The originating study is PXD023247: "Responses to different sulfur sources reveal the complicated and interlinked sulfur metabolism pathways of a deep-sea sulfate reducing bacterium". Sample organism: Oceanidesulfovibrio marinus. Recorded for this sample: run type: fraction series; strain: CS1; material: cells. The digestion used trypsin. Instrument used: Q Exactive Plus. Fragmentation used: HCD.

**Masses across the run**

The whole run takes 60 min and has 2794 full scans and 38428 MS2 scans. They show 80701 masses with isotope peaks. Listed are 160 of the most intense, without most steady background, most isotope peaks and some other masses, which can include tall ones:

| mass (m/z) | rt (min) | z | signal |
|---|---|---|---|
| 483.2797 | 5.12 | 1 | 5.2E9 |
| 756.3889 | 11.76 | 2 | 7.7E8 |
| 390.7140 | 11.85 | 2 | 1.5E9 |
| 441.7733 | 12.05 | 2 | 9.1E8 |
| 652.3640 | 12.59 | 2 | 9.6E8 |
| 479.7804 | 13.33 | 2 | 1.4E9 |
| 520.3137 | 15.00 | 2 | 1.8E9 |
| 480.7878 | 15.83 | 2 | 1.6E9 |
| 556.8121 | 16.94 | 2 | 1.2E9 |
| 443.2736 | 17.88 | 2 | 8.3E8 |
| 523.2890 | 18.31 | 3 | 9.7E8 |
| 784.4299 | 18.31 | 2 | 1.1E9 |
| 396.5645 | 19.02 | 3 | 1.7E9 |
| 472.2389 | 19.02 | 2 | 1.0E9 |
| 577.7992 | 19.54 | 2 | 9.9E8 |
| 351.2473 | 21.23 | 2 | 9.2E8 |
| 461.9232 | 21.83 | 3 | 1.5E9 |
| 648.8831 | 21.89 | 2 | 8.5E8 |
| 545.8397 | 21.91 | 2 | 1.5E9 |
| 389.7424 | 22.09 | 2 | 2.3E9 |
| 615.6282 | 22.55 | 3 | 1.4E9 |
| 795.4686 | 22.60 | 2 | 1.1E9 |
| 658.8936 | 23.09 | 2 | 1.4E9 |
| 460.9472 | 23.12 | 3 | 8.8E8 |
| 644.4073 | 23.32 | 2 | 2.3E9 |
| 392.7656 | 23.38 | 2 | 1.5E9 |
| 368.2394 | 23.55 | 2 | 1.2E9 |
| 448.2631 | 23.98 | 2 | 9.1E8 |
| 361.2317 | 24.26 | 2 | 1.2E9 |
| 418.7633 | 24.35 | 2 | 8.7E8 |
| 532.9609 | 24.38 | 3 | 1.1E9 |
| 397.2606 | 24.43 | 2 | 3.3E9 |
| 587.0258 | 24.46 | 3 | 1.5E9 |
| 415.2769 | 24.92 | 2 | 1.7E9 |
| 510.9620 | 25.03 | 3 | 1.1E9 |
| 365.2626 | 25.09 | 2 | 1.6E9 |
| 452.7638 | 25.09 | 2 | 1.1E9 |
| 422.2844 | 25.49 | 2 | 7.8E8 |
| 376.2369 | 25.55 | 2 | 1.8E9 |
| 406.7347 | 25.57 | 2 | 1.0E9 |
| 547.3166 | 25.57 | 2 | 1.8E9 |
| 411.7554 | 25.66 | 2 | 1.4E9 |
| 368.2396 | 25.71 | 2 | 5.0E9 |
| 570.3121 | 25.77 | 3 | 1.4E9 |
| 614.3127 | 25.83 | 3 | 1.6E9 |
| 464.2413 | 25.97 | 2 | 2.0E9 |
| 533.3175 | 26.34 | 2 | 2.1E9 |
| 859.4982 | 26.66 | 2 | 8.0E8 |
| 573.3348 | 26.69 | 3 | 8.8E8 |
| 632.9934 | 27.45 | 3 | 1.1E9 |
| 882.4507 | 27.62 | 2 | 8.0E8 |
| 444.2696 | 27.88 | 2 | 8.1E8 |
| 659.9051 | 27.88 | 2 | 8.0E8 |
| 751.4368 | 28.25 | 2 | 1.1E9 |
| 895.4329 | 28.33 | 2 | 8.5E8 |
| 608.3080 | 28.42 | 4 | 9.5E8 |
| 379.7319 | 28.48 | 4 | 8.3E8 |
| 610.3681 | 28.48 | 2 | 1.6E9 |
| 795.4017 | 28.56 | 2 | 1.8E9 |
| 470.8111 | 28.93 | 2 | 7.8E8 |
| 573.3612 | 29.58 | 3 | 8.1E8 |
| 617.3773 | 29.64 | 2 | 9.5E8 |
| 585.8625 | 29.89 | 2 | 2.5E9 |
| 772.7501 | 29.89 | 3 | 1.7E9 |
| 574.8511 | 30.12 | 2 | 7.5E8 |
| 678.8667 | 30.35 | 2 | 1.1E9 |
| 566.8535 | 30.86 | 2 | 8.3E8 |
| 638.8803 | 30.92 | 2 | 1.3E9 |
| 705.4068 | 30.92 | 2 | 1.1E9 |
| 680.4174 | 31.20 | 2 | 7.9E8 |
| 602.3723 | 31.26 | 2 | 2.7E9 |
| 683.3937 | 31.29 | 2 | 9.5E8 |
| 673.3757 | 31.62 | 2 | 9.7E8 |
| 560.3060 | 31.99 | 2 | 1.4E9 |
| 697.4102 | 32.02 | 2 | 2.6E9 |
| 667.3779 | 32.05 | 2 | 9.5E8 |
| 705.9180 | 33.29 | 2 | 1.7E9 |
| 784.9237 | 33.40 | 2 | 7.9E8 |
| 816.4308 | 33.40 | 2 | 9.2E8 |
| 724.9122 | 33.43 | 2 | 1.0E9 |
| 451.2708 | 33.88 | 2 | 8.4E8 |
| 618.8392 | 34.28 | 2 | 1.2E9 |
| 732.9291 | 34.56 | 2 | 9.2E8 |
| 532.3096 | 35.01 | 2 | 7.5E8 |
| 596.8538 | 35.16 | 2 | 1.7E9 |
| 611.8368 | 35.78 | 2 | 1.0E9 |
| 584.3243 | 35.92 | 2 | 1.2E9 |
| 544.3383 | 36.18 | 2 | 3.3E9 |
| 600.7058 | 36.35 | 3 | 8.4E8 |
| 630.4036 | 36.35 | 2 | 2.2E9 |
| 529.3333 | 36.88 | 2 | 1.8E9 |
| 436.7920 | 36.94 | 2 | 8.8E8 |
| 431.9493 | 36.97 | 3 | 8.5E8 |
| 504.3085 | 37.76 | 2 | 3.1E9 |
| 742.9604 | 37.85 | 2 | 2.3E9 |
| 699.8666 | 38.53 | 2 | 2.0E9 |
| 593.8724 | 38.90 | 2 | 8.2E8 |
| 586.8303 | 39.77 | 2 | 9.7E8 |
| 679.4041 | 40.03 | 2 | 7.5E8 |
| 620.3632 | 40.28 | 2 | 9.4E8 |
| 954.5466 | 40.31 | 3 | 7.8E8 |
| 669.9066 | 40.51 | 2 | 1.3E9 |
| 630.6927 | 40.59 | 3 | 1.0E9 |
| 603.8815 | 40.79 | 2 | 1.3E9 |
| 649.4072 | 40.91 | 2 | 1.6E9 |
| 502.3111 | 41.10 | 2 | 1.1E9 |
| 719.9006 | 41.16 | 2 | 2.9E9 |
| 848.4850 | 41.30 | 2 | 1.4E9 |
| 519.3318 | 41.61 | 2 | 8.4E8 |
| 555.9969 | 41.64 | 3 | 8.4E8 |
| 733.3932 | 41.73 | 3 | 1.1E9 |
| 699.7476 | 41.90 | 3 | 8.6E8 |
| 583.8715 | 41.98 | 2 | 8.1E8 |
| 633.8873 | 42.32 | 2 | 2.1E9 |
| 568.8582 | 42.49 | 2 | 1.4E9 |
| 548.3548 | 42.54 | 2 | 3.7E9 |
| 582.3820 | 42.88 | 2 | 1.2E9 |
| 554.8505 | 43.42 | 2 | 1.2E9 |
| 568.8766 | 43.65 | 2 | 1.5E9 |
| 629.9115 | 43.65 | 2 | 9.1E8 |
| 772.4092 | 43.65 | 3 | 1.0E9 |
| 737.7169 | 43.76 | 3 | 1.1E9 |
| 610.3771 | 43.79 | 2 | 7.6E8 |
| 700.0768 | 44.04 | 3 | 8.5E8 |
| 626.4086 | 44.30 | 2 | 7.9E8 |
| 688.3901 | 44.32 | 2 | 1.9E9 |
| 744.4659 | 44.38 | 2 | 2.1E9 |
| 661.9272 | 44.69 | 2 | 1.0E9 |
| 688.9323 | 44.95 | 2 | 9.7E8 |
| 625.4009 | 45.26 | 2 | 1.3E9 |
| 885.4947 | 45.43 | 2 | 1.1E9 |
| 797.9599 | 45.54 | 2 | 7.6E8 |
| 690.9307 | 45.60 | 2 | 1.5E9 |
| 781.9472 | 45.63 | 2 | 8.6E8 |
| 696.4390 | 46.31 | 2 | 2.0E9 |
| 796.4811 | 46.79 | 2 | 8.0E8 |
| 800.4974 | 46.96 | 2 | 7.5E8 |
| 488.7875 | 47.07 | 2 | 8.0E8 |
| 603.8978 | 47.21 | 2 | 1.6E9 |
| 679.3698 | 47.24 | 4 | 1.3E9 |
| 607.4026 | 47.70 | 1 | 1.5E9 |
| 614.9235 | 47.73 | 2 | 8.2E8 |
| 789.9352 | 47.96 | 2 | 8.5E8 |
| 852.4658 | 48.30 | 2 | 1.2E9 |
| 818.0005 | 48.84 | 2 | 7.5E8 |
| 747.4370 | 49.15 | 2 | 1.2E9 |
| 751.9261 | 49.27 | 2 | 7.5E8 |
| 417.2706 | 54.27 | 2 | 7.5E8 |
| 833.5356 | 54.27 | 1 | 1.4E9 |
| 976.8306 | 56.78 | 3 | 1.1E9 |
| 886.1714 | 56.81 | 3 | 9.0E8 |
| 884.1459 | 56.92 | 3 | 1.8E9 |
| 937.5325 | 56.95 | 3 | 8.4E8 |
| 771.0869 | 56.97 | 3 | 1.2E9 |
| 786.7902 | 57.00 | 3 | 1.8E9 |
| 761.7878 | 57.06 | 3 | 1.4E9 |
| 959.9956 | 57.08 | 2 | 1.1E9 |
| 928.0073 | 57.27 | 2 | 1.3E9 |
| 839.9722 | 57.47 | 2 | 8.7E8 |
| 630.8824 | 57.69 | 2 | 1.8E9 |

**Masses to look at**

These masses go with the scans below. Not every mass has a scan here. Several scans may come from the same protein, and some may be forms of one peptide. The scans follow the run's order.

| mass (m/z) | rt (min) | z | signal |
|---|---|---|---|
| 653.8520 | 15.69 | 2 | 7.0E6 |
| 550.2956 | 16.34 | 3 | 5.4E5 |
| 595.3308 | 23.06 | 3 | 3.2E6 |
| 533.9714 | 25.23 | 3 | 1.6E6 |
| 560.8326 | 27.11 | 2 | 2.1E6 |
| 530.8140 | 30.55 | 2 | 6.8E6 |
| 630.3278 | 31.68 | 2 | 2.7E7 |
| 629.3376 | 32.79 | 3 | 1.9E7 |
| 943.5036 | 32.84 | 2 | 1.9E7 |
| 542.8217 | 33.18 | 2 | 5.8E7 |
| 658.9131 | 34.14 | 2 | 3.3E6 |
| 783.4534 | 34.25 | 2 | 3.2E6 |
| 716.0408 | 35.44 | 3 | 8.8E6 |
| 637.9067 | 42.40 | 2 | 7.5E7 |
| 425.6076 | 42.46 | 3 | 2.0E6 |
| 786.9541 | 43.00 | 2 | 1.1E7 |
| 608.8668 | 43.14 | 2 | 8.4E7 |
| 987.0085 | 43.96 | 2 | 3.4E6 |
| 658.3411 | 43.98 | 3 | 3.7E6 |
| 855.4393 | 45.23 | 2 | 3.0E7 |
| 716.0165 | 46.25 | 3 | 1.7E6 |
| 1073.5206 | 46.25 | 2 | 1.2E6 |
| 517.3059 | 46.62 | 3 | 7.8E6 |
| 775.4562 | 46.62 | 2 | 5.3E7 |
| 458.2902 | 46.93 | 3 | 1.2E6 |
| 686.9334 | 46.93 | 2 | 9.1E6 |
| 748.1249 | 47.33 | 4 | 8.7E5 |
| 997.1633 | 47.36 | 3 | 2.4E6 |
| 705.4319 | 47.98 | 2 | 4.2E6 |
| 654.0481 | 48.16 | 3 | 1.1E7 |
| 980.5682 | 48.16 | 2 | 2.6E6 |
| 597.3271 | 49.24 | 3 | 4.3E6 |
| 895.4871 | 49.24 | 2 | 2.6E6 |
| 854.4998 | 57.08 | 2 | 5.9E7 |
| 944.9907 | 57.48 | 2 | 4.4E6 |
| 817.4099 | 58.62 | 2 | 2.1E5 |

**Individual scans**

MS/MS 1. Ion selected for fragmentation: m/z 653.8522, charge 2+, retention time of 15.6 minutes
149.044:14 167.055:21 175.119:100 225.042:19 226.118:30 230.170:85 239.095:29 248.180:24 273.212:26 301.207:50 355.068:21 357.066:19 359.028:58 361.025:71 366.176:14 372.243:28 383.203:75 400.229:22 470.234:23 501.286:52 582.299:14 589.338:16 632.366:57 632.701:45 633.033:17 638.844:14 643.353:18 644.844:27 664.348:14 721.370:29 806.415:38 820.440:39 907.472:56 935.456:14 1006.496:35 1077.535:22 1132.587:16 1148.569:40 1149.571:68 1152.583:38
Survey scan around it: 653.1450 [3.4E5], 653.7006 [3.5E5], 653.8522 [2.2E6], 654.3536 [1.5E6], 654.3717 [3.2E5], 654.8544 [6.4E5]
Peak labels: 175.12 is y1 | 226.12 is int PQ | 230.17 is intact tag | 273.21 is a1 | 301.21 is b1 | 372.24 is b2 | 383.20 is y3-NH3 | 400.23 is y3 | 470.23 is y4-NH3 | 501.29 is b3 | 643.35 is y6 | 644.84 is prec-H2O++ | 664.35 is b4 | 721.37 is b5 | 806.42 is y7 | 820.44 is b6 | 907.47 is b7 | 935.46 is y8 | 1006.50 is y9 | 1132.59 is b9
Putative IDs:
  [+229.1629]-AAEYGVSPQR (prob. 0.99)

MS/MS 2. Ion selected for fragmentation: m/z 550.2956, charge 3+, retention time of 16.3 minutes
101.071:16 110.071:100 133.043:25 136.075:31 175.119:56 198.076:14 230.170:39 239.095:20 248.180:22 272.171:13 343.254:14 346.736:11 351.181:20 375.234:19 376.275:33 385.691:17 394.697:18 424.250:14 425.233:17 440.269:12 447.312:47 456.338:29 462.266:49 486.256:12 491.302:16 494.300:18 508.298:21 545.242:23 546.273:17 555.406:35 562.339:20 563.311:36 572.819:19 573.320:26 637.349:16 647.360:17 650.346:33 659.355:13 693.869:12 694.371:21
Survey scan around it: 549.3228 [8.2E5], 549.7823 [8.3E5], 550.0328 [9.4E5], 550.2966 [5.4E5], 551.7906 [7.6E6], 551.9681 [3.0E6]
Peak labels: 110.07 is imm. H | 136.08 is imm. Y | 230.17 is intact tag | 351.18 is b4++ | 376.28 is y1 | 385.69 is b5-H2O++ | 394.70 is b5++ | 424.25 is b2 | 447.31 is y2 | 545.24 is b8++
Putative IDs:
  [+229.1629]-GHYNSADDIAK[+229.1629] (prob. 0.99)

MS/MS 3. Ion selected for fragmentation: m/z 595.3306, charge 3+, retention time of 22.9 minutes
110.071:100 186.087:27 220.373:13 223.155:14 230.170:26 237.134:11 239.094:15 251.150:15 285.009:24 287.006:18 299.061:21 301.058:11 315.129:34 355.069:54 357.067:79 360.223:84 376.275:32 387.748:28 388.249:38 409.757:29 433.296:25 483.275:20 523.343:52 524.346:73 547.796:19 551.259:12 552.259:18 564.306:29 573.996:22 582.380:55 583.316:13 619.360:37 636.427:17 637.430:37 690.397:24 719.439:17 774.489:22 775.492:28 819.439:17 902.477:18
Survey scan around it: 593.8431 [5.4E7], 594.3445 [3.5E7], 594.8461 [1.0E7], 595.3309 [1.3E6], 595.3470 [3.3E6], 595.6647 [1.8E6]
Peak labels: 110.07 is imm. H | 230.17 is intact tag | 315.13 is int AGEG | 360.22 is b5++ | 376.28 is y1 | 409.76 is b6++ | 433.30 is y2 | 483.28 is b7++ | 547.80 is b8++ | 574.00 is prec-CH4SO+++ | 582.38 is b4 | 583.32 is b9++ | 619.36 is y4 | 690.40 is y5 | 719.44 is b5 | 819.44 is y6 | 902.48 is y7-CH4SO
Putative IDs:
  [+229.1629]-APALHVM[+15.9949]EAGEGK[+229.1629] (prob. 0.99)

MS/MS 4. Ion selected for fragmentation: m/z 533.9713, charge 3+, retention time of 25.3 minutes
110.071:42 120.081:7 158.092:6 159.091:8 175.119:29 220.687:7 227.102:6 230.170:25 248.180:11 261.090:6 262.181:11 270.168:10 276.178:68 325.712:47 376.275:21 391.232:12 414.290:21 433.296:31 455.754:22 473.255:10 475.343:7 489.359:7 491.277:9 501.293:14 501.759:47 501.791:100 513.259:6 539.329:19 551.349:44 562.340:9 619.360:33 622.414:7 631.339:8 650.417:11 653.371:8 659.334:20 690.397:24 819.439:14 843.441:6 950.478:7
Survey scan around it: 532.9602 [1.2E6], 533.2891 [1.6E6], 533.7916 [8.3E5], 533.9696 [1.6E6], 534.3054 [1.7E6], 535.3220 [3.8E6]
Against scan 3, the neutral mass is about 184.08 Da lighter. The peaks in common include scan 3's y1, y2, y4, y5 and y6. Moved by the same mass, divided by the ion's charge: that scan's b7++ to 391.23 (b5++ here), b8++ to 455.75 (b6++ here), b9++ to 491.28 (b7++ here).
Peak labels: 110.07 is imm. H | 230.17 is intact tag | 261.09 is int ME | 276.18 is b3++ | 325.71 is b4++ | 376.28 is y1 | 391.23 is b5++ | 414.29 is b2 | 433.30 is y2 | 455.75 is b6++ | 491.28 is b7++ | 551.35 is b3 | 562.34 is y3 | 619.36 is y4 | 650.42 is b4 | 690.40 is y5 | 819.44 is y6 | 950.48 is y7
Putative IDs:
  [+229.1629]-ALHVMEAGEGK[+229.1629] (prob. 0.99)

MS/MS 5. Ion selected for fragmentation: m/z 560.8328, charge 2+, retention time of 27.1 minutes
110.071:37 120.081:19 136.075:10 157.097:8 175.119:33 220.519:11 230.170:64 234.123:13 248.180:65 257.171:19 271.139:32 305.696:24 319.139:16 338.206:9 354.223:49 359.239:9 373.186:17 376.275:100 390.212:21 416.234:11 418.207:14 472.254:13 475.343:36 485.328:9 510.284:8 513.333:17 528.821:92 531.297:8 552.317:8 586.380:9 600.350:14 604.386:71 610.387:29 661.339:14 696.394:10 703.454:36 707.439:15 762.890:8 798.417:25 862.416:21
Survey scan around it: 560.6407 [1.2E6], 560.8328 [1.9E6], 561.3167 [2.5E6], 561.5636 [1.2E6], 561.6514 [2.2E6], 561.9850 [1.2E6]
Peak labels: 120.08 is imm. F | 157.10 is b2 | 230.17 is intact tag | 271.14 is b3 | 319.14 is int GNF | 376.28 is y1 | 390.21 is a4 | 418.21 is b4 | 475.34 is y2 | 552.32 is prec-NH3++ | 586.38 is y3-H2O | 604.39 is y3 | 703.45 is y4
Putative IDs:
  VGNFVEVK[+229.1629] (prob. 0.99)

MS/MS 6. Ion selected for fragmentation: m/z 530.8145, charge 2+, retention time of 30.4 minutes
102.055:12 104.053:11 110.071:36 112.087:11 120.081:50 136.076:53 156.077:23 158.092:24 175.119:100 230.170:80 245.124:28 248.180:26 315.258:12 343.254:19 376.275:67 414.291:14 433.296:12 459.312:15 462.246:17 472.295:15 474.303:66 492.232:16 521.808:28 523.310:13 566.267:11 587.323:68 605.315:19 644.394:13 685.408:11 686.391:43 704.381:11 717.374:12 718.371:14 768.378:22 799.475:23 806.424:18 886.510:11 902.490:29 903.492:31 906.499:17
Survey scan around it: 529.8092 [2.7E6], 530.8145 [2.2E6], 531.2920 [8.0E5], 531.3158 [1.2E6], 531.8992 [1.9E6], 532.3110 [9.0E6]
Peak labels: 102.06 is imm. E | 112.09 is imm. R-NH3 | 158.09 is y1-NH3 | 175.12 is y1 | 230.17 is intact tag | 245.12 is y2-NH3 | 315.26 is a1 | 343.25 is b1 | 472.30 is b2 | 474.30 is y4 | 521.81 is prec-H2O++ | 587.32 is b3 | 686.39 is b4 | 718.37 is y6 | 799.48 is b5 | 886.51 is b6
Putative IDs:
  [+229.1629]-LEDVISR (prob. 0.99)

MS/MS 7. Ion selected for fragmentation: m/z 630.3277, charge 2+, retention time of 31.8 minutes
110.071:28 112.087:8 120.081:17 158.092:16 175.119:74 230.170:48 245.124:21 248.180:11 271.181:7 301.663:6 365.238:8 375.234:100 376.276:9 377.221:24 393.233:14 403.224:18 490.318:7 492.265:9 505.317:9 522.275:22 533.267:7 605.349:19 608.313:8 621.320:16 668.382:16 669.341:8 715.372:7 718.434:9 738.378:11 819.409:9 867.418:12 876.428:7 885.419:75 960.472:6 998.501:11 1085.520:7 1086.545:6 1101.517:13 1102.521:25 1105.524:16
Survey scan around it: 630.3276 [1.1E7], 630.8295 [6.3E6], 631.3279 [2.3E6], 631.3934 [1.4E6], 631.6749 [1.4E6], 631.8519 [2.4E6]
Peak labels: 112.09 is imm. R-NH3 | 120.08 is imm. F | 158.09 is y1-NH3 | 175.12 is y1 | 230.17 is intact tag | 245.12 is y2-NH3 | 365.24 is a1 | 375.23 is y3 | 393.23 is b1 | 522.28 is b2 | 621.32 is prec-H2O++ | 669.34 is b3 | 738.38 is y6 | 867.42 is y7 | 885.42 is b5 | 998.50 is b6
Putative IDs:
  [+229.1629]-YEFTDLSR (prob. 0.99)

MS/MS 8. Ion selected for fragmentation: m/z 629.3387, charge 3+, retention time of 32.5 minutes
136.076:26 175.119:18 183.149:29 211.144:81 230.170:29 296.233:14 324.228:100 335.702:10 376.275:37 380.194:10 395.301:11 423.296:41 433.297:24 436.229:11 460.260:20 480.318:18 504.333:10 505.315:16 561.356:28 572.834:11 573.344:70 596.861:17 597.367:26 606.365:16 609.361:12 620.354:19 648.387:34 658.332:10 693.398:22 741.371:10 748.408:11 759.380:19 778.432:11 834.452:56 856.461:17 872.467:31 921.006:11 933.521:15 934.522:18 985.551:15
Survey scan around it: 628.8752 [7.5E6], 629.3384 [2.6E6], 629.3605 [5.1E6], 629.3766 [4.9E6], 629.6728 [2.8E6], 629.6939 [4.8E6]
Peak labels: 175.12 is y1 | 230.17 is intact tag | 436.23 is y3 | 460.26 is b2 | 573.34 is b3 | 620.35 is y5 | 748.41 is y6
Putative IDs:
  [+229.1629]-TELPPQNEQAIFNR (prob. 0.90)

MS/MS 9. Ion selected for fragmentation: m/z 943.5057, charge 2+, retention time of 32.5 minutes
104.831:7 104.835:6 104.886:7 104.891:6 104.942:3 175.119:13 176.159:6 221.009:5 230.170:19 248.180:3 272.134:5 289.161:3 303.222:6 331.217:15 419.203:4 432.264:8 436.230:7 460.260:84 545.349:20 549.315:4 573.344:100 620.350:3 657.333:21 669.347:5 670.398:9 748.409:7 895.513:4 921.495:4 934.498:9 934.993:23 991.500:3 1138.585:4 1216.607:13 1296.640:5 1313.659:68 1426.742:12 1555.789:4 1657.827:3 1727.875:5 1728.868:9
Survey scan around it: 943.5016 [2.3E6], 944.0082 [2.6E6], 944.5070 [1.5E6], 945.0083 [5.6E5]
Same neutral mass as scan 8, at another charge and at about the same time. Shared peaks include scan 8's b2, b3, y1, y3, y5 and y6.
Peak labels: 175.12 is y1 | 230.17 is intact tag | 272.13 is y2-NH3 | 289.16 is y2 | 303.22 is a1 | 331.22 is b1 | 419.20 is y3-NH3 | 432.26 is a2 | 436.23 is y3 | 460.26 is b2 | 545.35 is a3 | 549.32 is y4 | 573.34 is b3 | 620.35 is y5 | 657.33 is y11++ | 670.40 is b4 | 748.41 is y6 | 895.51 is b6 | 934.50 is prec-H2O++ | 934.99 is prec-NH3++ | 991.50 is y8 | 1138.59 is b8 | 1216.61 is y10 | 1296.64 is y11-NH3 | 1313.66 is y11 | 1426.74 is y12 | 1555.79 is y13
Putative IDs:
  [+229.1629]-TELPPQNEQAIFNR (prob. 0.99)

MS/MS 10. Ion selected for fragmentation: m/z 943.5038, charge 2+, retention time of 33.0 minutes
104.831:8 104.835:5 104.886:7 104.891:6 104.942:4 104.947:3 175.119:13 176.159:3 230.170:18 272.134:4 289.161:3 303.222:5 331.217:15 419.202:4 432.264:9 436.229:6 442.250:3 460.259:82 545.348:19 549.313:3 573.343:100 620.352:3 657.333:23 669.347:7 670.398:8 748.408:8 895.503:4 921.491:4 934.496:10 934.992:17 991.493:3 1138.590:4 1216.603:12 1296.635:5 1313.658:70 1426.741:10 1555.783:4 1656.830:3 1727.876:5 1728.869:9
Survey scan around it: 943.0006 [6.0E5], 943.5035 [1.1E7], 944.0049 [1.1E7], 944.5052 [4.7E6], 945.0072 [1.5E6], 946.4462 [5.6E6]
The same neutral mass as scan 8, at another charge. Shared peaks include scan 8's b2, b3, y1, y3, y5 and y6.
Peak labels: 175.12 is y1 | 230.17 is intact tag | 272.13 is y2-NH3 | 289.16 is y2 | 303.22 is a1 | 331.22 is b1 | 419.20 is y3-NH3 | 432.26 is a2 | 436.23 is y3 | 442.25 is b2-H2O | 460.26 is b2 | 545.35 is a3 | 549.31 is y4 | 573.34 is b3 | 620.35 is y5 | 657.33 is y11++ | 670.40 is b4 | 748.41 is y6 | 895.50 is b6 | 934.50 is prec-H2O++ | 934.99 is prec-NH3++ | 991.49 is y8 | 1138.59 is b8 | 1216.60 is y10 | 1296.64 is y11-NH3 | 1313.66 is y11 | 1426.74 is y12 | 1555.78 is y13
Putative IDs:
  [+229.1629]-TELPPQNEQAIFNR (prob. 0.99)

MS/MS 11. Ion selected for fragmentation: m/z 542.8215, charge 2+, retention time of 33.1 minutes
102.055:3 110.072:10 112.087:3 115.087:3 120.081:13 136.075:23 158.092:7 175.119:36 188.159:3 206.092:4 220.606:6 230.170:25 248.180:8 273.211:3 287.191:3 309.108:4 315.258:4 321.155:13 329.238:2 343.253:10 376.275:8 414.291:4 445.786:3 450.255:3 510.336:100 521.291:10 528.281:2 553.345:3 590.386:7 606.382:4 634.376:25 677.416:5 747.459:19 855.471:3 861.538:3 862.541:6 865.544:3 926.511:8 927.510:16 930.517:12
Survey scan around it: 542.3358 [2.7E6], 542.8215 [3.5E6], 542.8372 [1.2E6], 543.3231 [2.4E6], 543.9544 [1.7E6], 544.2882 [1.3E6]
Peak labels: 112.09 is imm. R-NH3 | 136.08 is imm. Y | 158.09 is y1-NH3 | 175.12 is y1 | 230.17 is intact tag | 287.19 is b1 | 321.16 is y2-NH3 | 450.26 is b2 | 521.29 is b3 | 606.38 is a4 | 634.38 is b4 | 747.46 is b5
Putative IDs:
  [+229.1629]-GYALLYR (prob. 0.99)

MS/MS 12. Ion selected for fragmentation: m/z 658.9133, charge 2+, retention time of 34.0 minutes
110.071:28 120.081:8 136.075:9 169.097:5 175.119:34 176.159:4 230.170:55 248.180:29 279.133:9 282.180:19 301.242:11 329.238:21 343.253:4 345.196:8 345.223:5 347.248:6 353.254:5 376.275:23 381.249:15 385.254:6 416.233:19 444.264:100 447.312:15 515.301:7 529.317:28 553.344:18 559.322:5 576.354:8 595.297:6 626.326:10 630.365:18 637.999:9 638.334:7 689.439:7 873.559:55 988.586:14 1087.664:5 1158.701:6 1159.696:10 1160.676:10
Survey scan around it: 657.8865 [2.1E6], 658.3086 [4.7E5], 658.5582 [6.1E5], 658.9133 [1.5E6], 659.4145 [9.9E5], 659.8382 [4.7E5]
Peak labels: 230.17 is intact tag | 301.24 is a1 | 329.24 is b1 | 345.22 is y4++ | 376.28 is y1 | 444.26 is b2 | 447.31 is y2 | 515.30 is b3 | 559.32 is y3-NH3 | 576.35 is y3 | 689.44 is y4 | 873.56 is y6 | 988.59 is y7
Putative IDs:
  [+229.1629]-VN[+0.9840]AIIEAK[+229.1629] (prob. 0.99)

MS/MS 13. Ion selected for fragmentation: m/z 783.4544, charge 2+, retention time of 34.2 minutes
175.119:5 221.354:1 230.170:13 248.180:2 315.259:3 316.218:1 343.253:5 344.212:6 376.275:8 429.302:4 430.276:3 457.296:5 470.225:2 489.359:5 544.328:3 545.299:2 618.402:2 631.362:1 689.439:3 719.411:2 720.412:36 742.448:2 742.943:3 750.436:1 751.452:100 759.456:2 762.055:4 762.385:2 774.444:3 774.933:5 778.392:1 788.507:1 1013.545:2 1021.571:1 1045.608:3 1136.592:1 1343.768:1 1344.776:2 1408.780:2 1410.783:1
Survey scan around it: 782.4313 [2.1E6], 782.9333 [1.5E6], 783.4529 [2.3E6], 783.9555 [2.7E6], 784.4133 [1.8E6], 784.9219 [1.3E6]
Peak labels: 230.17 is intact tag | 316.22 is a1 | 344.21 is b1 | 376.28 is y1 | 429.30 is a2 | 457.30 is b2 | 489.36 is y2 | 544.33 is b3 | 618.40 is y3 | 631.36 is b4 | 689.44 is y4 | 751.45 is prec-CH4SO++ | 774.44 is prec-H2O++ | 774.93 is prec-NH3++ | 778.39 is b5 | 788.51 is y5 | 1013.55 is b8-CH4SO | 1045.61 is y8-CH4SO
Putative IDs:
  [+229.1629]-NISSM[+15.9949]VAELK[+229.1629] (prob. 0.99)

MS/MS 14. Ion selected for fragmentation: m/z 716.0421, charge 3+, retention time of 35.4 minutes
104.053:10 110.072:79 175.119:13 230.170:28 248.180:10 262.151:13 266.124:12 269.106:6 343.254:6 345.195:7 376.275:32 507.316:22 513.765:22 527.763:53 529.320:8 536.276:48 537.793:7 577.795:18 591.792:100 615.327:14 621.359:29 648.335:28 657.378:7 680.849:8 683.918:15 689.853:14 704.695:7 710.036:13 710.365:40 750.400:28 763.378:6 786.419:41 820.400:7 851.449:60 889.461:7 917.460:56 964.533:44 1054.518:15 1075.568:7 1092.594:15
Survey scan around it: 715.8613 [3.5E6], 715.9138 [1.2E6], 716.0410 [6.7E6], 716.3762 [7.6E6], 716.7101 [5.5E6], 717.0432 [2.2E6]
Peak labels: 104.05 is imm. M | 110.07 is imm. H | 230.17 is intact tag | 266.12 is int HQ | 269.11 is int MH | 343.25 is b1 | 376.28 is y1 | 507.32 is y2 | 527.76 is b7++ | 529.32 is b3 | 537.79 is y7-H2O++ | 591.79 is b8++ | 615.33 is y8++ | 621.36 is y3 | 648.34 is b9++ | 657.38 is b4 | 680.85 is y9++ | 689.85 is b10-H2O++ | 710.04 is prec-H2O+++ | 710.37 is prec-NH3+++ | 750.40 is y4 | 763.38 is b11++ | 786.42 is b5 | 820.40 is b12++ | 851.45 is y5 | 889.46 is a6 | 917.46 is b6 | 964.53 is y6 | 1054.52 is b7 | 1075.57 is y7-NH3 | 1092.59 is y7
Putative IDs:
  [+229.1629]-LGEQEMHQLTENMK[+229.1629] (prob. 0.99)

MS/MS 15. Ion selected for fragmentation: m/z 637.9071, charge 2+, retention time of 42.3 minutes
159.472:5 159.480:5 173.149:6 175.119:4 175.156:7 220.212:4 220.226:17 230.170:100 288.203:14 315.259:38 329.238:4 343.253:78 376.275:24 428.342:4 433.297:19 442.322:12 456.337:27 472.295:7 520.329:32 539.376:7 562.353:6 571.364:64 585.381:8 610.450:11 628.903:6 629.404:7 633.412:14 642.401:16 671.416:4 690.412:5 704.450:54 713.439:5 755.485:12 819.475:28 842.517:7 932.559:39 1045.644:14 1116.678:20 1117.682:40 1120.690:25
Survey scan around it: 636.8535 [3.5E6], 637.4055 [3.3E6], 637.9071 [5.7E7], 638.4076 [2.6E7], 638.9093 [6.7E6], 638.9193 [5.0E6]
Peak labels: 230.17 is intact tag | 315.26 is a1 | 343.25 is b1 | 376.28 is y1 | 428.34 is a2 | 433.30 is y2 | 456.34 is b2 | 520.33 is y3 | 571.36 is b3 | 628.90 is prec-H2O++ | 629.40 is prec-H2O++ isotope | 633.41 is y4 | 642.40 is b4 | 704.45 is y5 | 755.49 is b5 | 819.48 is y6 | 842.52 is b6 | 932.56 is y7
Putative IDs:
  [+229.1629]-IIDALSGK[+229.1629] (prob. 0.99)

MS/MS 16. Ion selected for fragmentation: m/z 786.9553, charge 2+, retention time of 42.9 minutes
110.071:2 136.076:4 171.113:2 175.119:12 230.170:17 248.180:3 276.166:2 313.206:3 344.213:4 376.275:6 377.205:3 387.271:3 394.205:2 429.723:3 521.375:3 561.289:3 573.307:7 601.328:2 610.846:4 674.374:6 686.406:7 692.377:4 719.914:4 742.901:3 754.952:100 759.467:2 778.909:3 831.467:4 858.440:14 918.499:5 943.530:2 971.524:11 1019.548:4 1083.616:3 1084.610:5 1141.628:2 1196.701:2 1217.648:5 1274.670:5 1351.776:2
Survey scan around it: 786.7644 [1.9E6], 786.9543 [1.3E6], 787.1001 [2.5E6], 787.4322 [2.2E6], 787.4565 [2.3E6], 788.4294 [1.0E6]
Peak labels: 175.12 is y1 | 230.17 is intact tag | 377.21 is b1 | 387.27 is y3 | 754.95 is prec-CH4SO++ | 1083.62 is y10 | 1196.70 is y11
Putative IDs:
  [+229.1629]-M[+15.9949]LGINSPVELVR (prob. 0.90)

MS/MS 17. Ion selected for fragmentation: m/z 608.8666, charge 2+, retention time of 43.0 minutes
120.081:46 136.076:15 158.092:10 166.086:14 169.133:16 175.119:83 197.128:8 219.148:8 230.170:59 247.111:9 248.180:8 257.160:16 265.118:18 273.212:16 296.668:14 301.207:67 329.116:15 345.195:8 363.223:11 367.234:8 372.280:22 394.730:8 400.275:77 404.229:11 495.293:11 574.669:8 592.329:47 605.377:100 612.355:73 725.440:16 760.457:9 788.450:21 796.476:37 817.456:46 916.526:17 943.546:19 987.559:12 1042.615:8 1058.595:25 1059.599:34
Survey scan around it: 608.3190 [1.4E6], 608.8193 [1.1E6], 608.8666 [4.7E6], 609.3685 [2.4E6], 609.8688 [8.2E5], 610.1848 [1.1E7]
Peak labels: 120.08 is imm. F | 158.09 is y1-NH3 | 169.13 is int VP-CO | 175.12 is y1 | 197.13 is int VP | 230.17 is intact tag | 257.16 is y2-NH3 | 273.21 is a1 | 301.21 is b1 | 372.28 is a2 | 400.28 is b2 | 404.23 is y3-NH3 | 605.38 is y5 | 612.36 is b4 | 725.44 is b5 | 796.48 is b6 | 817.46 is y7 | 916.53 is y8 | 943.55 is b7 | 1042.62 is b8
Putative IDs:
  [+229.1629]-AVPDLAFVR (prob. 0.99)

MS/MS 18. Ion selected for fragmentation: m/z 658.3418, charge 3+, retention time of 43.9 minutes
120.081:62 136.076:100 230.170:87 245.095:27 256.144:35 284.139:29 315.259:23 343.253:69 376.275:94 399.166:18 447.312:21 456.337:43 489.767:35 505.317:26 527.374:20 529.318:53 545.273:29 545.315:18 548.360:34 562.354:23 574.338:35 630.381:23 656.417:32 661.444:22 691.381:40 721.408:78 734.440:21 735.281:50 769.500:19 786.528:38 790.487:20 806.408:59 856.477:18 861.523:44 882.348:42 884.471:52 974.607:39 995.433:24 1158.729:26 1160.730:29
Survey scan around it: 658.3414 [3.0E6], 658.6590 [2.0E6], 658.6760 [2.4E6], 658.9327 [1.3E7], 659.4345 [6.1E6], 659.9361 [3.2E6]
Peak labels: 120.08 is imm. F | 136.08 is imm. Y | 230.17 is intact tag | 376.28 is y1 | 399.17 is int PWN[+0.9840] | 505.32 is y2 | 545.27 is y7++ | 574.34 is b4 | 691.38 is y4 | 721.41 is b5 | 806.41 is y5 | 856.48 is a6 | 884.47 is b6
Putative IDs:
  [+229.1629]-SGVTFYPWN[+0.9840]GEEK[+229.1629] (prob. 0.99)

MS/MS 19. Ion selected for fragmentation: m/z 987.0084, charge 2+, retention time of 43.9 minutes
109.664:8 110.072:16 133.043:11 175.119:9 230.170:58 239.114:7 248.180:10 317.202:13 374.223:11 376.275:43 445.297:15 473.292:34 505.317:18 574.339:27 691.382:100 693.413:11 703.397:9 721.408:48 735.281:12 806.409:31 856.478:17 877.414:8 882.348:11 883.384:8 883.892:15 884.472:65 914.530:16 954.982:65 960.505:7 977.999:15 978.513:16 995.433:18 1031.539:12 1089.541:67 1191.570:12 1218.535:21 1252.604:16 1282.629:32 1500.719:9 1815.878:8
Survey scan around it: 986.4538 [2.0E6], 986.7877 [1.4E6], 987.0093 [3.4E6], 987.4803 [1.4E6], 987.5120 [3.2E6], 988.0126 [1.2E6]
Same neutral mass as scan 18, at another charge and at about the same time. Shared peaks include scan 18's b4, b5, b6, y1, y2, y4 and y5.
Peak labels: 230.17 is intact tag | 317.20 is b1 | 374.22 is b2 | 376.28 is y1 | 445.30 is a3 | 473.29 is b3 | 505.32 is y2 | 574.34 is b4 | 691.38 is y4 | 693.41 is a5 | 703.40 is b5-H2O | 721.41 is b5 | 806.41 is y5 | 856.48 is a6 | 884.47 is b6 | 978.00 is prec-H2O++ | 1089.54 is y7 | 1252.60 is y8 | 1282.63 is b9 | 1500.72 is y10
Putative IDs:
  [+229.1629]-SGVTFYPWN[+0.9840]GEEK[+229.1629] (prob. 0.99)

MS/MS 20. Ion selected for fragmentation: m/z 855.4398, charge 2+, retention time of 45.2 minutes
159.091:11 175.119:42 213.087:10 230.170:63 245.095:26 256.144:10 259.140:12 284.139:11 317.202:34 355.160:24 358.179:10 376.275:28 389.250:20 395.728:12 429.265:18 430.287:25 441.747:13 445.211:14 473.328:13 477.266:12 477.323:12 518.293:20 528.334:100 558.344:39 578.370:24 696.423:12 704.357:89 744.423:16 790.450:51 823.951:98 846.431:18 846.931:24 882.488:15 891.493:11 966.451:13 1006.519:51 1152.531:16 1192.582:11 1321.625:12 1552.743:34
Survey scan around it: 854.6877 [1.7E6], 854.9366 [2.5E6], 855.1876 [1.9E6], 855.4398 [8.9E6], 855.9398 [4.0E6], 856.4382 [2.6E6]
Peak labels: 159.09 is imm. W | 175.12 is y1 | 230.17 is intact tag | 259.14 is y2-NH3 | 317.20 is b1 | 389.25 is y3 | 430.29 is b2 | 518.29 is y4 | 558.34 is b3 | 704.36 is y6 | 744.42 is b4 | 846.43 is prec-H2O++ | 846.93 is prec-NH3++ | 891.49 is b5 | 966.45 is y8 | 1006.52 is b6 | 1152.53 is y9 | 1192.58 is b8 | 1321.63 is b9
Putative IDs:
  [+229.1629]-SLQWFDGEELTR (prob. 0.99)

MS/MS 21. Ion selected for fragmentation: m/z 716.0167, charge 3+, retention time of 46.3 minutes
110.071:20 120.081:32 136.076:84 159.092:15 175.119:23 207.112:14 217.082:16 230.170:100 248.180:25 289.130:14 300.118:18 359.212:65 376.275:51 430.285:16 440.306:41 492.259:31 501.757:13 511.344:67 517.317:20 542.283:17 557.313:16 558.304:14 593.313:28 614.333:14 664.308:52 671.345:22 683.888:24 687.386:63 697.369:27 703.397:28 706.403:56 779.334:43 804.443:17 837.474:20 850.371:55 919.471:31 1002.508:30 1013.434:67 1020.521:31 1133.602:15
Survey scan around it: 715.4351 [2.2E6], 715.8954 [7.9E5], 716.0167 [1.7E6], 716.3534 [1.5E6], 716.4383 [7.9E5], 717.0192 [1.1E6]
Peak labels: 136.08 is imm. Y | 159.09 is imm. W | 175.12 is y1 | 217.08 is int TD | 230.17 is intact tag | 430.29 is b2 | 492.26 is y4 | 517.32 is b3 | 664.31 is y6 | 703.40 is b4 | 779.33 is y7 | 804.44 is b5 | 850.37 is y8 | 919.47 is b6 | 1002.51 is b7-H2O | 1013.43 is y9 | 1020.52 is b7 | 1133.60 is b8
Putative IDs:
  [+229.1629]-SISWTDTLYADGDMVSR (prob. 0.99)

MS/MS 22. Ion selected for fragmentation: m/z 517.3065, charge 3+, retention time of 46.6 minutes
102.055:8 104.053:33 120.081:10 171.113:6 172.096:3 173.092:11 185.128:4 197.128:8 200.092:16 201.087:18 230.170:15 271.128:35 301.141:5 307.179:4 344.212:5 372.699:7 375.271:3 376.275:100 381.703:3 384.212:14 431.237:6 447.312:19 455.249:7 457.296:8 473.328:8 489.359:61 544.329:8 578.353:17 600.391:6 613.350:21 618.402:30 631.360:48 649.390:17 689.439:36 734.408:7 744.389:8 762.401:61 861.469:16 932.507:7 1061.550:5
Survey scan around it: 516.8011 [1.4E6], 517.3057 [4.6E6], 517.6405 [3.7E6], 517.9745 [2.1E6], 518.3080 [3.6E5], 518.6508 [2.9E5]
Compared with scan 13, the neutral mass is about 16.00 Da lighter. Shared peaks include that scan's b1, b2, b3, b4, y1, y2, y3 and y4. Shifted by that mass: that scan's b5 to 762.40.
Peak labels: 102.06 is imm. E | 104.05 is imm. M | 171.11 is int VA | 173.09 is int AE-CO | 201.09 is int AE | 230.17 is intact tag | 344.21 is b1 | 376.28 is y1 | 457.30 is b2 | 489.36 is y2 | 544.33 is b3 | 600.39 is y3-H2O | 613.35 is b4-H2O | 618.40 is y3 | 631.36 is b4 | 689.44 is y4 | 734.41 is a5 | 744.39 is b5-H2O | 762.40 is b5 | 861.47 is b6 | 932.51 is b7 | 1061.55 is b8
Putative IDs:
  [+229.1629]-NISSMVAELK[+229.1629] (prob. 0.99)

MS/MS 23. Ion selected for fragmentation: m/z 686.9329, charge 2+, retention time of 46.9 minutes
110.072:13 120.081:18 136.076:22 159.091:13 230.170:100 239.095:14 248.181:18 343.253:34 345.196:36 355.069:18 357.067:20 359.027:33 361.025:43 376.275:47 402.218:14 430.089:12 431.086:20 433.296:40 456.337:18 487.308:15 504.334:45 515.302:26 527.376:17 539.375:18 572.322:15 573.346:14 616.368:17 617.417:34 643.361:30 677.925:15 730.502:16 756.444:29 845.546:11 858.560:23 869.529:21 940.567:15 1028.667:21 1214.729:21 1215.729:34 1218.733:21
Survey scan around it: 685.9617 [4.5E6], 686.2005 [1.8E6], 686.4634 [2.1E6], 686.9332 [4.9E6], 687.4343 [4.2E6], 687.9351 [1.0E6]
Peak labels: 230.17 is intact tag | 345.20 is b1 | 376.28 is y1 | 402.22 is b2 | 433.30 is y2 | 487.31 is a3 | 504.33 is y3 | 515.30 is b3 | 572.32 is b4 | 617.42 is y4 | 643.36 is b5 | 677.93 is prec-H2O++ | 730.50 is y5 | 756.44 is b6 | 858.56 is y7 | 869.53 is b7 | 940.57 is b8 | 1028.67 is y9
Putative IDs:
  [+229.1629]-DGLGALLAGK[+229.1629] (prob. 0.99)

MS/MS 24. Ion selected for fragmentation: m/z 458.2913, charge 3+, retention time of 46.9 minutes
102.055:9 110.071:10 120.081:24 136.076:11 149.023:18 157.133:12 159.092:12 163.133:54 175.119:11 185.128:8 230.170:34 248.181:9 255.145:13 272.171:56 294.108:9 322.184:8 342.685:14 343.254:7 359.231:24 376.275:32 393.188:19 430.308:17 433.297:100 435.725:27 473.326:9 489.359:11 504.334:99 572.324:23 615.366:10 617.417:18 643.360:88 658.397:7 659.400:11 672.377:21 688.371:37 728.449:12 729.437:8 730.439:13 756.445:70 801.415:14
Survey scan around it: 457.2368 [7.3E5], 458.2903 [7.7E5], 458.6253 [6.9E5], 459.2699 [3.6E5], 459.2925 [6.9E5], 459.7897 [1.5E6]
The same neutral mass as scan 23, at another charge and at about the same time. Shared peaks include scan 23's b4, b5, b6, y1, y2, y3 and y4.
Peak labels: 157.13 is int AL-CO | 185.13 is int AL | 230.17 is intact tag | 376.28 is y1 | 433.30 is y2 | 504.33 is y3 | 572.32 is b4 | 615.37 is a5 | 617.42 is y4 | 643.36 is b5 | 728.45 is a6 | 756.45 is b6
Putative IDs:
  [+229.1629]-DGLGALLAGK[+229.1629] (prob. 0.99)

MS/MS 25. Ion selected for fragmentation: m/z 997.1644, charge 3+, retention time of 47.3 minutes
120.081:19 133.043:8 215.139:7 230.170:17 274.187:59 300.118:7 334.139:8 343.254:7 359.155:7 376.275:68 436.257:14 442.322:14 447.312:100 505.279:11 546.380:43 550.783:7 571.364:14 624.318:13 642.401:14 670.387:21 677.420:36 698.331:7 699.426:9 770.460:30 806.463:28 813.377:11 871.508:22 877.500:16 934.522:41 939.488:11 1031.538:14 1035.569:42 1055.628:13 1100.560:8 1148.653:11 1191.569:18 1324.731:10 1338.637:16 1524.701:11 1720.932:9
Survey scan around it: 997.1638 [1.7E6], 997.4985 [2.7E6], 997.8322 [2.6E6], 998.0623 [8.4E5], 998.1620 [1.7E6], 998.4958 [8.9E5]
Peak labels: 120.08 is imm. F | 133.04 is imm. C(cam) | 215.14 is int IT | 230.17 is intact tag | 334.14 is int FGE | 343.25 is b1 | 359.16 is int TGAE | 376.28 is y1 | 442.32 is b2 | 447.31 is y2 | 546.38 is y3 | 571.36 is b3 | 642.40 is b4 | 677.42 is y4 | 699.43 is b5 | 770.46 is b6 | 806.46 is y5 | 871.51 is b7 | 877.50 is y6 | 934.52 is y7 | 1031.54 is b8 | 1035.57 is y8 | 1148.65 is y9 | 1191.57 is b9 | 1338.64 is b10 | 1524.70 is b12
Putative IDs:
  [+229.1629]-LVEAGATC[+57.0215]C[+57.0215]FGETSEITGAEMVAK[+229.1629] (prob. 0.99)

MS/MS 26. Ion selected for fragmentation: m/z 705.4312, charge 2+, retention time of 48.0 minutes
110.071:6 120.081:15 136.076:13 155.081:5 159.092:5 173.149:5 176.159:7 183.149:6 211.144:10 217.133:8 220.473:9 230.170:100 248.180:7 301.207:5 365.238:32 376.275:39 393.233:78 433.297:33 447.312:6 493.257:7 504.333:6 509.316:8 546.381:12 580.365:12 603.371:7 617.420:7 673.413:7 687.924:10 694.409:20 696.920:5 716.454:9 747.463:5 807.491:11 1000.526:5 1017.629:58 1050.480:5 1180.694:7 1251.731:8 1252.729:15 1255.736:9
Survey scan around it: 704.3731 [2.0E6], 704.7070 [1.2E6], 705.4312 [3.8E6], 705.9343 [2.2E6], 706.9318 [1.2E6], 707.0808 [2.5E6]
Peak labels: 120.08 is imm. F | 136.08 is imm. Y | 183.15 is int PL-CO | 211.14 is int PL | 230.17 is intact tag | 365.24 is a1 | 376.28 is y1 | 393.23 is b1 | 433.30 is y2 | 509.32 is y7++ | 580.37 is y3 | 603.37 is b3 | 694.41 is y4 | 696.92 is prec-NH3++ | 716.45 is b4 | 807.49 is y5 | 1017.63 is y7
Putative IDs:
  [+229.1629]-YPLINFGK[+229.1629] (prob. 0.99)

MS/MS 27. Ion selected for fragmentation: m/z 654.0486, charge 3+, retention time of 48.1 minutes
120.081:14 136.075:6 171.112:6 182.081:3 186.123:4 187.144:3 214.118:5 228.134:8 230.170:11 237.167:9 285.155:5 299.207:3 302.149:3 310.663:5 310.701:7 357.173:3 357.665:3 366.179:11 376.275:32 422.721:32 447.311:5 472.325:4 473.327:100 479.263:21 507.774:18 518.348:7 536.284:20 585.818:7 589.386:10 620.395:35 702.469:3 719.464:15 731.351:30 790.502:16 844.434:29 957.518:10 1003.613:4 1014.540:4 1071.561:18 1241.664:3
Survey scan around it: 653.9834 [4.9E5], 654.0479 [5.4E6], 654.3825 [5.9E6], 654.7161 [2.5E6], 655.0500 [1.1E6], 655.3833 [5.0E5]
Peak labels: 120.08 is imm. F | 171.11 is int LG | 214.12 is int GGV | 228.13 is int LGG | 230.17 is intact tag | 237.17 is y2++ | 285.16 is int GGVA | 310.70 is y3++ | 376.28 is y1 | 473.33 is y2 | 620.40 is y3 | 719.46 is y4 | 731.35 is b5 | 790.50 is y5 | 844.43 is b6 | 957.52 is b7 | 1003.61 is y8 | 1014.54 is b8 | 1071.56 is b9 | 1241.66 is b11
Putative IDs:
  [+229.1629]-DSNGQLLGGVAVFPK[+229.1629] (prob. 0.99)

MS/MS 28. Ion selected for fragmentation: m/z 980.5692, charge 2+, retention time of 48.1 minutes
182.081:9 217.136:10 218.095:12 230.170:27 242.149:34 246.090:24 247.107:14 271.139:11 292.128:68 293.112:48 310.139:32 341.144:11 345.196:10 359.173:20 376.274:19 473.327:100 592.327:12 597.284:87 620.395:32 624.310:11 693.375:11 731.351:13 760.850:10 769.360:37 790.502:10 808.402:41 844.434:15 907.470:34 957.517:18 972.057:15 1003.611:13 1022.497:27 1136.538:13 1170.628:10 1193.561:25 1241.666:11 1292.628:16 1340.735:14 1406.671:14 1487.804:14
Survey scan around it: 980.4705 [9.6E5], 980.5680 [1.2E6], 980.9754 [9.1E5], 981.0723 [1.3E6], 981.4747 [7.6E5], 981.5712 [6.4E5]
The same neutral mass as scan 27, in a different charge state and at about the same time. Recurring here: that scan's b6, b7, b11, y1, y2, y3, y5 and y8.
Peak labels: 230.17 is intact tag | 345.20 is b1 | 376.27 is y1 | 473.33 is y2 | 620.40 is y3 | 731.35 is b5 | 790.50 is y5 | 844.43 is b6 | 957.52 is b7 | 972.06 is prec-NH3++ | 1003.61 is y8 | 1170.63 is b10 | 1241.67 is b11 | 1340.74 is b12 | 1487.80 is b13
Putative IDs:
  [+229.1629]-DSNGQLLGGVAVFPK[+229.1629] (prob. 0.99)

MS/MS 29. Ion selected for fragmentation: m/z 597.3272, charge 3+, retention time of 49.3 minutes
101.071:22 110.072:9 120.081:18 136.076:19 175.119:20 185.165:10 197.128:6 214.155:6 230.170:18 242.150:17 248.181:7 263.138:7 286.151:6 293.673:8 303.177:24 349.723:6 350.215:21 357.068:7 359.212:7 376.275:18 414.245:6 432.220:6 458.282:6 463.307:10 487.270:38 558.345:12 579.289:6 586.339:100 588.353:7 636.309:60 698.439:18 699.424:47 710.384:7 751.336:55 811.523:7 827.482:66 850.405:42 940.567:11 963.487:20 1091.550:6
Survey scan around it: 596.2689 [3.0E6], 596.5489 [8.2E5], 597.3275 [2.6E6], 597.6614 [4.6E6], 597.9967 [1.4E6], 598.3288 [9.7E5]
Peak labels: 101.07 is imm. Q | 120.08 is imm. F | 175.12 is y1 | 214.16 is int LQ-CO | 230.17 is intact tag | 242.15 is int LQ | 286.15 is y2-NH3 | 303.18 is y2 | 359.21 is b1 | 432.22 is y3 | 487.27 is b2 | 558.35 is a3 | 579.29 is y4 | 586.34 is b3 | 636.31 is y5 | 699.42 is b4 | 751.34 is y6 | 827.48 is b5 | 850.41 is y7 | 940.57 is b6 | 963.49 is y8 | 1091.55 is y9
Putative IDs:
  [+229.1629]-EQVLQIVDGFEQR (prob. 0.99)

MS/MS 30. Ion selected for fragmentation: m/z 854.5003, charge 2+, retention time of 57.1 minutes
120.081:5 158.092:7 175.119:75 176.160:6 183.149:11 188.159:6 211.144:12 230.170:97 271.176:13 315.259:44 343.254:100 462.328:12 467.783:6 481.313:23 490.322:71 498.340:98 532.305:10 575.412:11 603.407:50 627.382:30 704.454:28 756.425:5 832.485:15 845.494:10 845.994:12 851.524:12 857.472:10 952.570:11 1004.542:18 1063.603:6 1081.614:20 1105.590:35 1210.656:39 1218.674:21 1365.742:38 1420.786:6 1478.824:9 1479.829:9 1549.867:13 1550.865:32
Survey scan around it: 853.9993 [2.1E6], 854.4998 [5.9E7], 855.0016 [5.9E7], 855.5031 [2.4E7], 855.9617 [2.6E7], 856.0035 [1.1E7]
Peak labels: 120.08 is imm. F | 158.09 is y1-NH3 | 175.12 is y1 | 183.15 is int PL-CO | 211.14 is int PL | 230.17 is intact tag | 271.18 is y2-NH3 | 315.26 is a1 | 343.25 is b1 | 462.33 is a2 | 481.31 is y4-NH3 | 490.32 is b2 | 498.34 is y4 | 575.41 is a3 | 603.41 is b3 | 627.38 is y5 | 704.45 is b4 | 756.43 is y6 | 845.49 is prec-H2O++ | 845.99 is prec-H2O++ isotope | 851.52 is b5 | 857.47 is y7 | 952.57 is b6 | 1004.54 is y8 | 1063.60 is b7-H2O | 1081.61 is b7 | 1105.59 is y9 | 1210.66 is b8 | 1218.67 is y10 | 1365.74 is y11 | 1420.79 is b10
Putative IDs:
  [+229.1629]-LFITFTEEPLLR (prob. 0.99)

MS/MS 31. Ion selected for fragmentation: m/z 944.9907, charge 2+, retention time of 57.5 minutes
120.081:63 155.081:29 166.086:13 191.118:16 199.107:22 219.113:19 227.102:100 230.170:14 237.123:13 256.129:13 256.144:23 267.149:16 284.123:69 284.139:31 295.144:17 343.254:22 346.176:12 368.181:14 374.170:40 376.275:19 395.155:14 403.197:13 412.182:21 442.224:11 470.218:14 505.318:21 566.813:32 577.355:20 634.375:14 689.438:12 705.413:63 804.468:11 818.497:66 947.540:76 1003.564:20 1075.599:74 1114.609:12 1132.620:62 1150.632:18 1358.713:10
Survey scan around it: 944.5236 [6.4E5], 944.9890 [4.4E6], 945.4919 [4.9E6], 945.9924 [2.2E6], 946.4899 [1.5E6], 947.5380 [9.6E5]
Peak labels: 120.08 is imm. F | 155.08 is int GP | 166.09 is y1 | 199.11 is int PE-CO | 219.11 is y2-H2O | 227.10 is int PE | 230.17 is intact tag | 237.12 is y2 | 267.15 is int FF-CO | 284.12 is int GPE | 295.14 is int FF | 343.25 is b1 | 374.17 is int PEF | 412.18 is int EQGP | 577.36 is b3 | 634.38 is b4 | 705.41 is b5 | 818.50 is b6 | 947.54 is b7 | 1075.60 is b8 | 1114.61 is b9-H2O | 1132.62 is b9 | 1358.71 is b11
Putative IDs:
  [+229.1629]-IYAGALEQGPEFFAF (prob. 0.99)

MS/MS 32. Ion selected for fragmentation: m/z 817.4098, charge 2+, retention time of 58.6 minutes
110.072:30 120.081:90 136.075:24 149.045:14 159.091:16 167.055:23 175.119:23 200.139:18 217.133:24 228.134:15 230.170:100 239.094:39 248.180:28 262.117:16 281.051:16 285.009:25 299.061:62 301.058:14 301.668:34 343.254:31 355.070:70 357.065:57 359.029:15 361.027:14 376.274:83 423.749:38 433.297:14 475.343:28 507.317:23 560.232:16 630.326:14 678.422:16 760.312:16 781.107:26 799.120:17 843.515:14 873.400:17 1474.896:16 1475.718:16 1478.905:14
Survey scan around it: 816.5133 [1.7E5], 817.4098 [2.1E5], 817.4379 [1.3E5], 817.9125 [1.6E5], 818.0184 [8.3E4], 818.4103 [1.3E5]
Peak labels: no assignments
Putative IDs: not identified

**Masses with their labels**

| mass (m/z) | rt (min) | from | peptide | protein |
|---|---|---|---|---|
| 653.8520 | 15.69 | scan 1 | [+229.1629]-AAEYGVSPQR | Efflux RND transporter permease subunit (A0ABX6NK63) |
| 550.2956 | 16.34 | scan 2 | [+229.1629]-GHYNSADDIAK[+229.1629] | Uncharacterized protein (A0ABX6NGH8) |
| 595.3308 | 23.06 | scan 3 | [+229.1629]-APALHVM[+15.9949]EAGEGK[+229.1629] | Mechanosensitive ion channel family protein (A0A6P1ZDD9) |
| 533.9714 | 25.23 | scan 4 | [+229.1629]-ALHVMEAGEGK[+229.1629] | Mechanosensitive ion channel family protein (A0A6P1ZDD9) |
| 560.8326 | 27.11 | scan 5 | VGNFVEVK[+229.1629] | glmU |
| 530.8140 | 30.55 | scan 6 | [+229.1629]-LEDVISR | Efflux RND transporter permease subunit (A0ABX6NK63) |
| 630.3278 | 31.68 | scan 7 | [+229.1629]-YEFTDLSR | PAS domain-containing protein (A0ABX6NJG5) |
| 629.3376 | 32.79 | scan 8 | [+229.1629]-TELPPQNEQAIFNR | hflC |
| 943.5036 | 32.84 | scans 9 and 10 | [+229.1629]-TELPPQNEQAIFNR | hflC |
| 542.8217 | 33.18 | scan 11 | [+229.1629]-GYALLYR | Diguanylate phosphodiesterase (A0A6P1ZLJ6) |
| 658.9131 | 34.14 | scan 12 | [+229.1629]-VN[+0.9840]AIIEAK[+229.1629] | glmU |
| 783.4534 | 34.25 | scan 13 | [+229.1629]-NISSM[+15.9949]VAELK[+229.1629] | PAS domain-containing protein (A0ABX6NJG5) |
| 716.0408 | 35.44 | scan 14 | [+229.1629]-LGEQEMHQLTENMK[+229.1629] | PAS domain-containing protein (A0ABX6NJG5) |
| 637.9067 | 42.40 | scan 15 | [+229.1629]-IIDALSGK[+229.1629] | Diguanylate phosphodiesterase (A0A6P1ZLJ6) |
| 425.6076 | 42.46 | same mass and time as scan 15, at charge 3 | [+229.1629]-IIDALSGK[+229.1629] | Diguanylate phosphodiesterase (A0A6P1ZLJ6) |
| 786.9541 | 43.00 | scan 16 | [+229.1629]-M[+15.9949]LGINSPVELVR | glmU |
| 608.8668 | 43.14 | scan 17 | [+229.1629]-AVPDLAFVR | nadK |
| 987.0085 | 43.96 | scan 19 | [+229.1629]-SGVTFYPWN[+0.9840]GEEK[+229.1629] | PAS domain-containing protein (A0ABX6NJG5) |
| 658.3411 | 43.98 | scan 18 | [+229.1629]-SGVTFYPWN[+0.9840]GEEK[+229.1629] | PAS domain-containing protein (A0ABX6NJG5) |
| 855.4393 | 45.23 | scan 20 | [+229.1629]-SLQWFDGEELTR | Uncharacterized protein (A0ABX6NGH8) |
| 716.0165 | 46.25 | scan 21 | [+229.1629]-SISWTDTLYADGDMVSR | Uncharacterized protein (A0ABX6NGH8) |
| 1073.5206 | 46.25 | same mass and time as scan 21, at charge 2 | [+229.1629]-SISWTDTLYADGDMVSR | Uncharacterized protein (A0ABX6NGH8) |
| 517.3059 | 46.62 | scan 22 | [+229.1629]-NISSMVAELK[+229.1629] | PAS domain-containing protein (A0ABX6NJG5) |
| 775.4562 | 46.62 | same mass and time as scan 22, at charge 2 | [+229.1629]-NISSMVAELK[+229.1629] | PAS domain-containing protein (A0ABX6NJG5) |
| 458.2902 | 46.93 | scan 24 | [+229.1629]-DGLGALLAGK[+229.1629] | nadK |
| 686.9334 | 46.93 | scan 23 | [+229.1629]-DGLGALLAGK[+229.1629] | nadK |
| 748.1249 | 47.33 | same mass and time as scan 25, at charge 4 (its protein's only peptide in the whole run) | [+229.1629]-LVEAGATC[+57.0215]C[+57.0215]FGETSEITGAEMVAK[+229.1629] | D-galactarate dehydratase (A0ABX6NG70) (rests on one peptide) |
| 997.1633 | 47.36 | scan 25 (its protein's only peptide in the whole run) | [+229.1629]-LVEAGATC[+57.0215]C[+57.0215]FGETSEITGAEMVAK[+229.1629] | D-galactarate dehydratase (A0ABX6NG70) (rests on one peptide) |
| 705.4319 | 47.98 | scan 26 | [+229.1629]-YPLINFGK[+229.1629] | Efflux RND transporter permease subunit (A0ABX6NK63) |
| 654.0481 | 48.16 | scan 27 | [+229.1629]-DSNGQLLGGVAVFPK[+229.1629] | PAS domain-containing protein (A0ABX6NJG5) |
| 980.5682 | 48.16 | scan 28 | [+229.1629]-DSNGQLLGGVAVFPK[+229.1629] | PAS domain-containing protein (A0ABX6NJG5) |
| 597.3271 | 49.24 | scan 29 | [+229.1629]-EQVLQIVDGFEQR | Efflux RND transporter permease subunit (A0ABX6NK63) |
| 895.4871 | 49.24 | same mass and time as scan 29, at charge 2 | [+229.1629]-EQVLQIVDGFEQR | Efflux RND transporter permease subunit (A0ABX6NK63) |
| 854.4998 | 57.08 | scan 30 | [+229.1629]-LFITFTEEPLLR | Diguanylate phosphodiesterase (A0A6P1ZLJ6) |
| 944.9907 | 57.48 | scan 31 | [+229.1629]-IYAGALEQGPEFFAF | hflC |
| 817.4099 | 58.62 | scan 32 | unknown | - |

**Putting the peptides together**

- Scans 1, 6, 26 and 29: 4 peptides of Efflux RND transporter permease subunit (E8L03_17465, A0ABX6NK63). These scans cover residues 38-45, 256-262, 299-311 and 740-749 of its 1078 residues.
- Scans 2, 20 and 21: 3 peptides of Uncharacterized protein (E8L03_09995, A0ABX6NGH8). These scans cover residues 160-171, 396-406 and 415-431 of its 568 residues.
- Scans 3 and 4: 2 peptides of Mechanosensitive ion channel family protein (DQK91_15825, A0A6P1ZDD9). These scans cover residues 297-309 of its 311 residues.
- Scans 5, 12 and 16: 3 peptides of Bifunctional protein GlmU (glmU, A0ABX6NH48). These scans cover residues 160-167, 244-255 and 365-372 of its 479 residues.
- Scans 7, 13, 14, 18, 19, 22, 27 and 28: 5 peptides of PAS domain-containing protein (E8L03_18510, A0ABX6NJG5). These scans cover residues 39-52, 169-183, 240-252 and 338-355 of its 770 residues.
- Scans 8, 9, 10 and 31: 2 peptides of Protein HflC (hflC, A0A6P1ZMA4). These scans cover residues 168-181 and 237-251 of its 281 residues.
- Scans 11, 15 and 30: 3 peptides of Diguanylate phosphodiesterase (DQK91_01710, A0A6P1ZLJ6). These scans cover residues 58-64, 102-113 and 384-391 of its 449 residues.
- Scans 17, 23 and 24: 2 peptides of NAD kinase (nadK, A0A6P1ZKF9). These scans cover residues 126-135 and 282-290 of its 333 residues.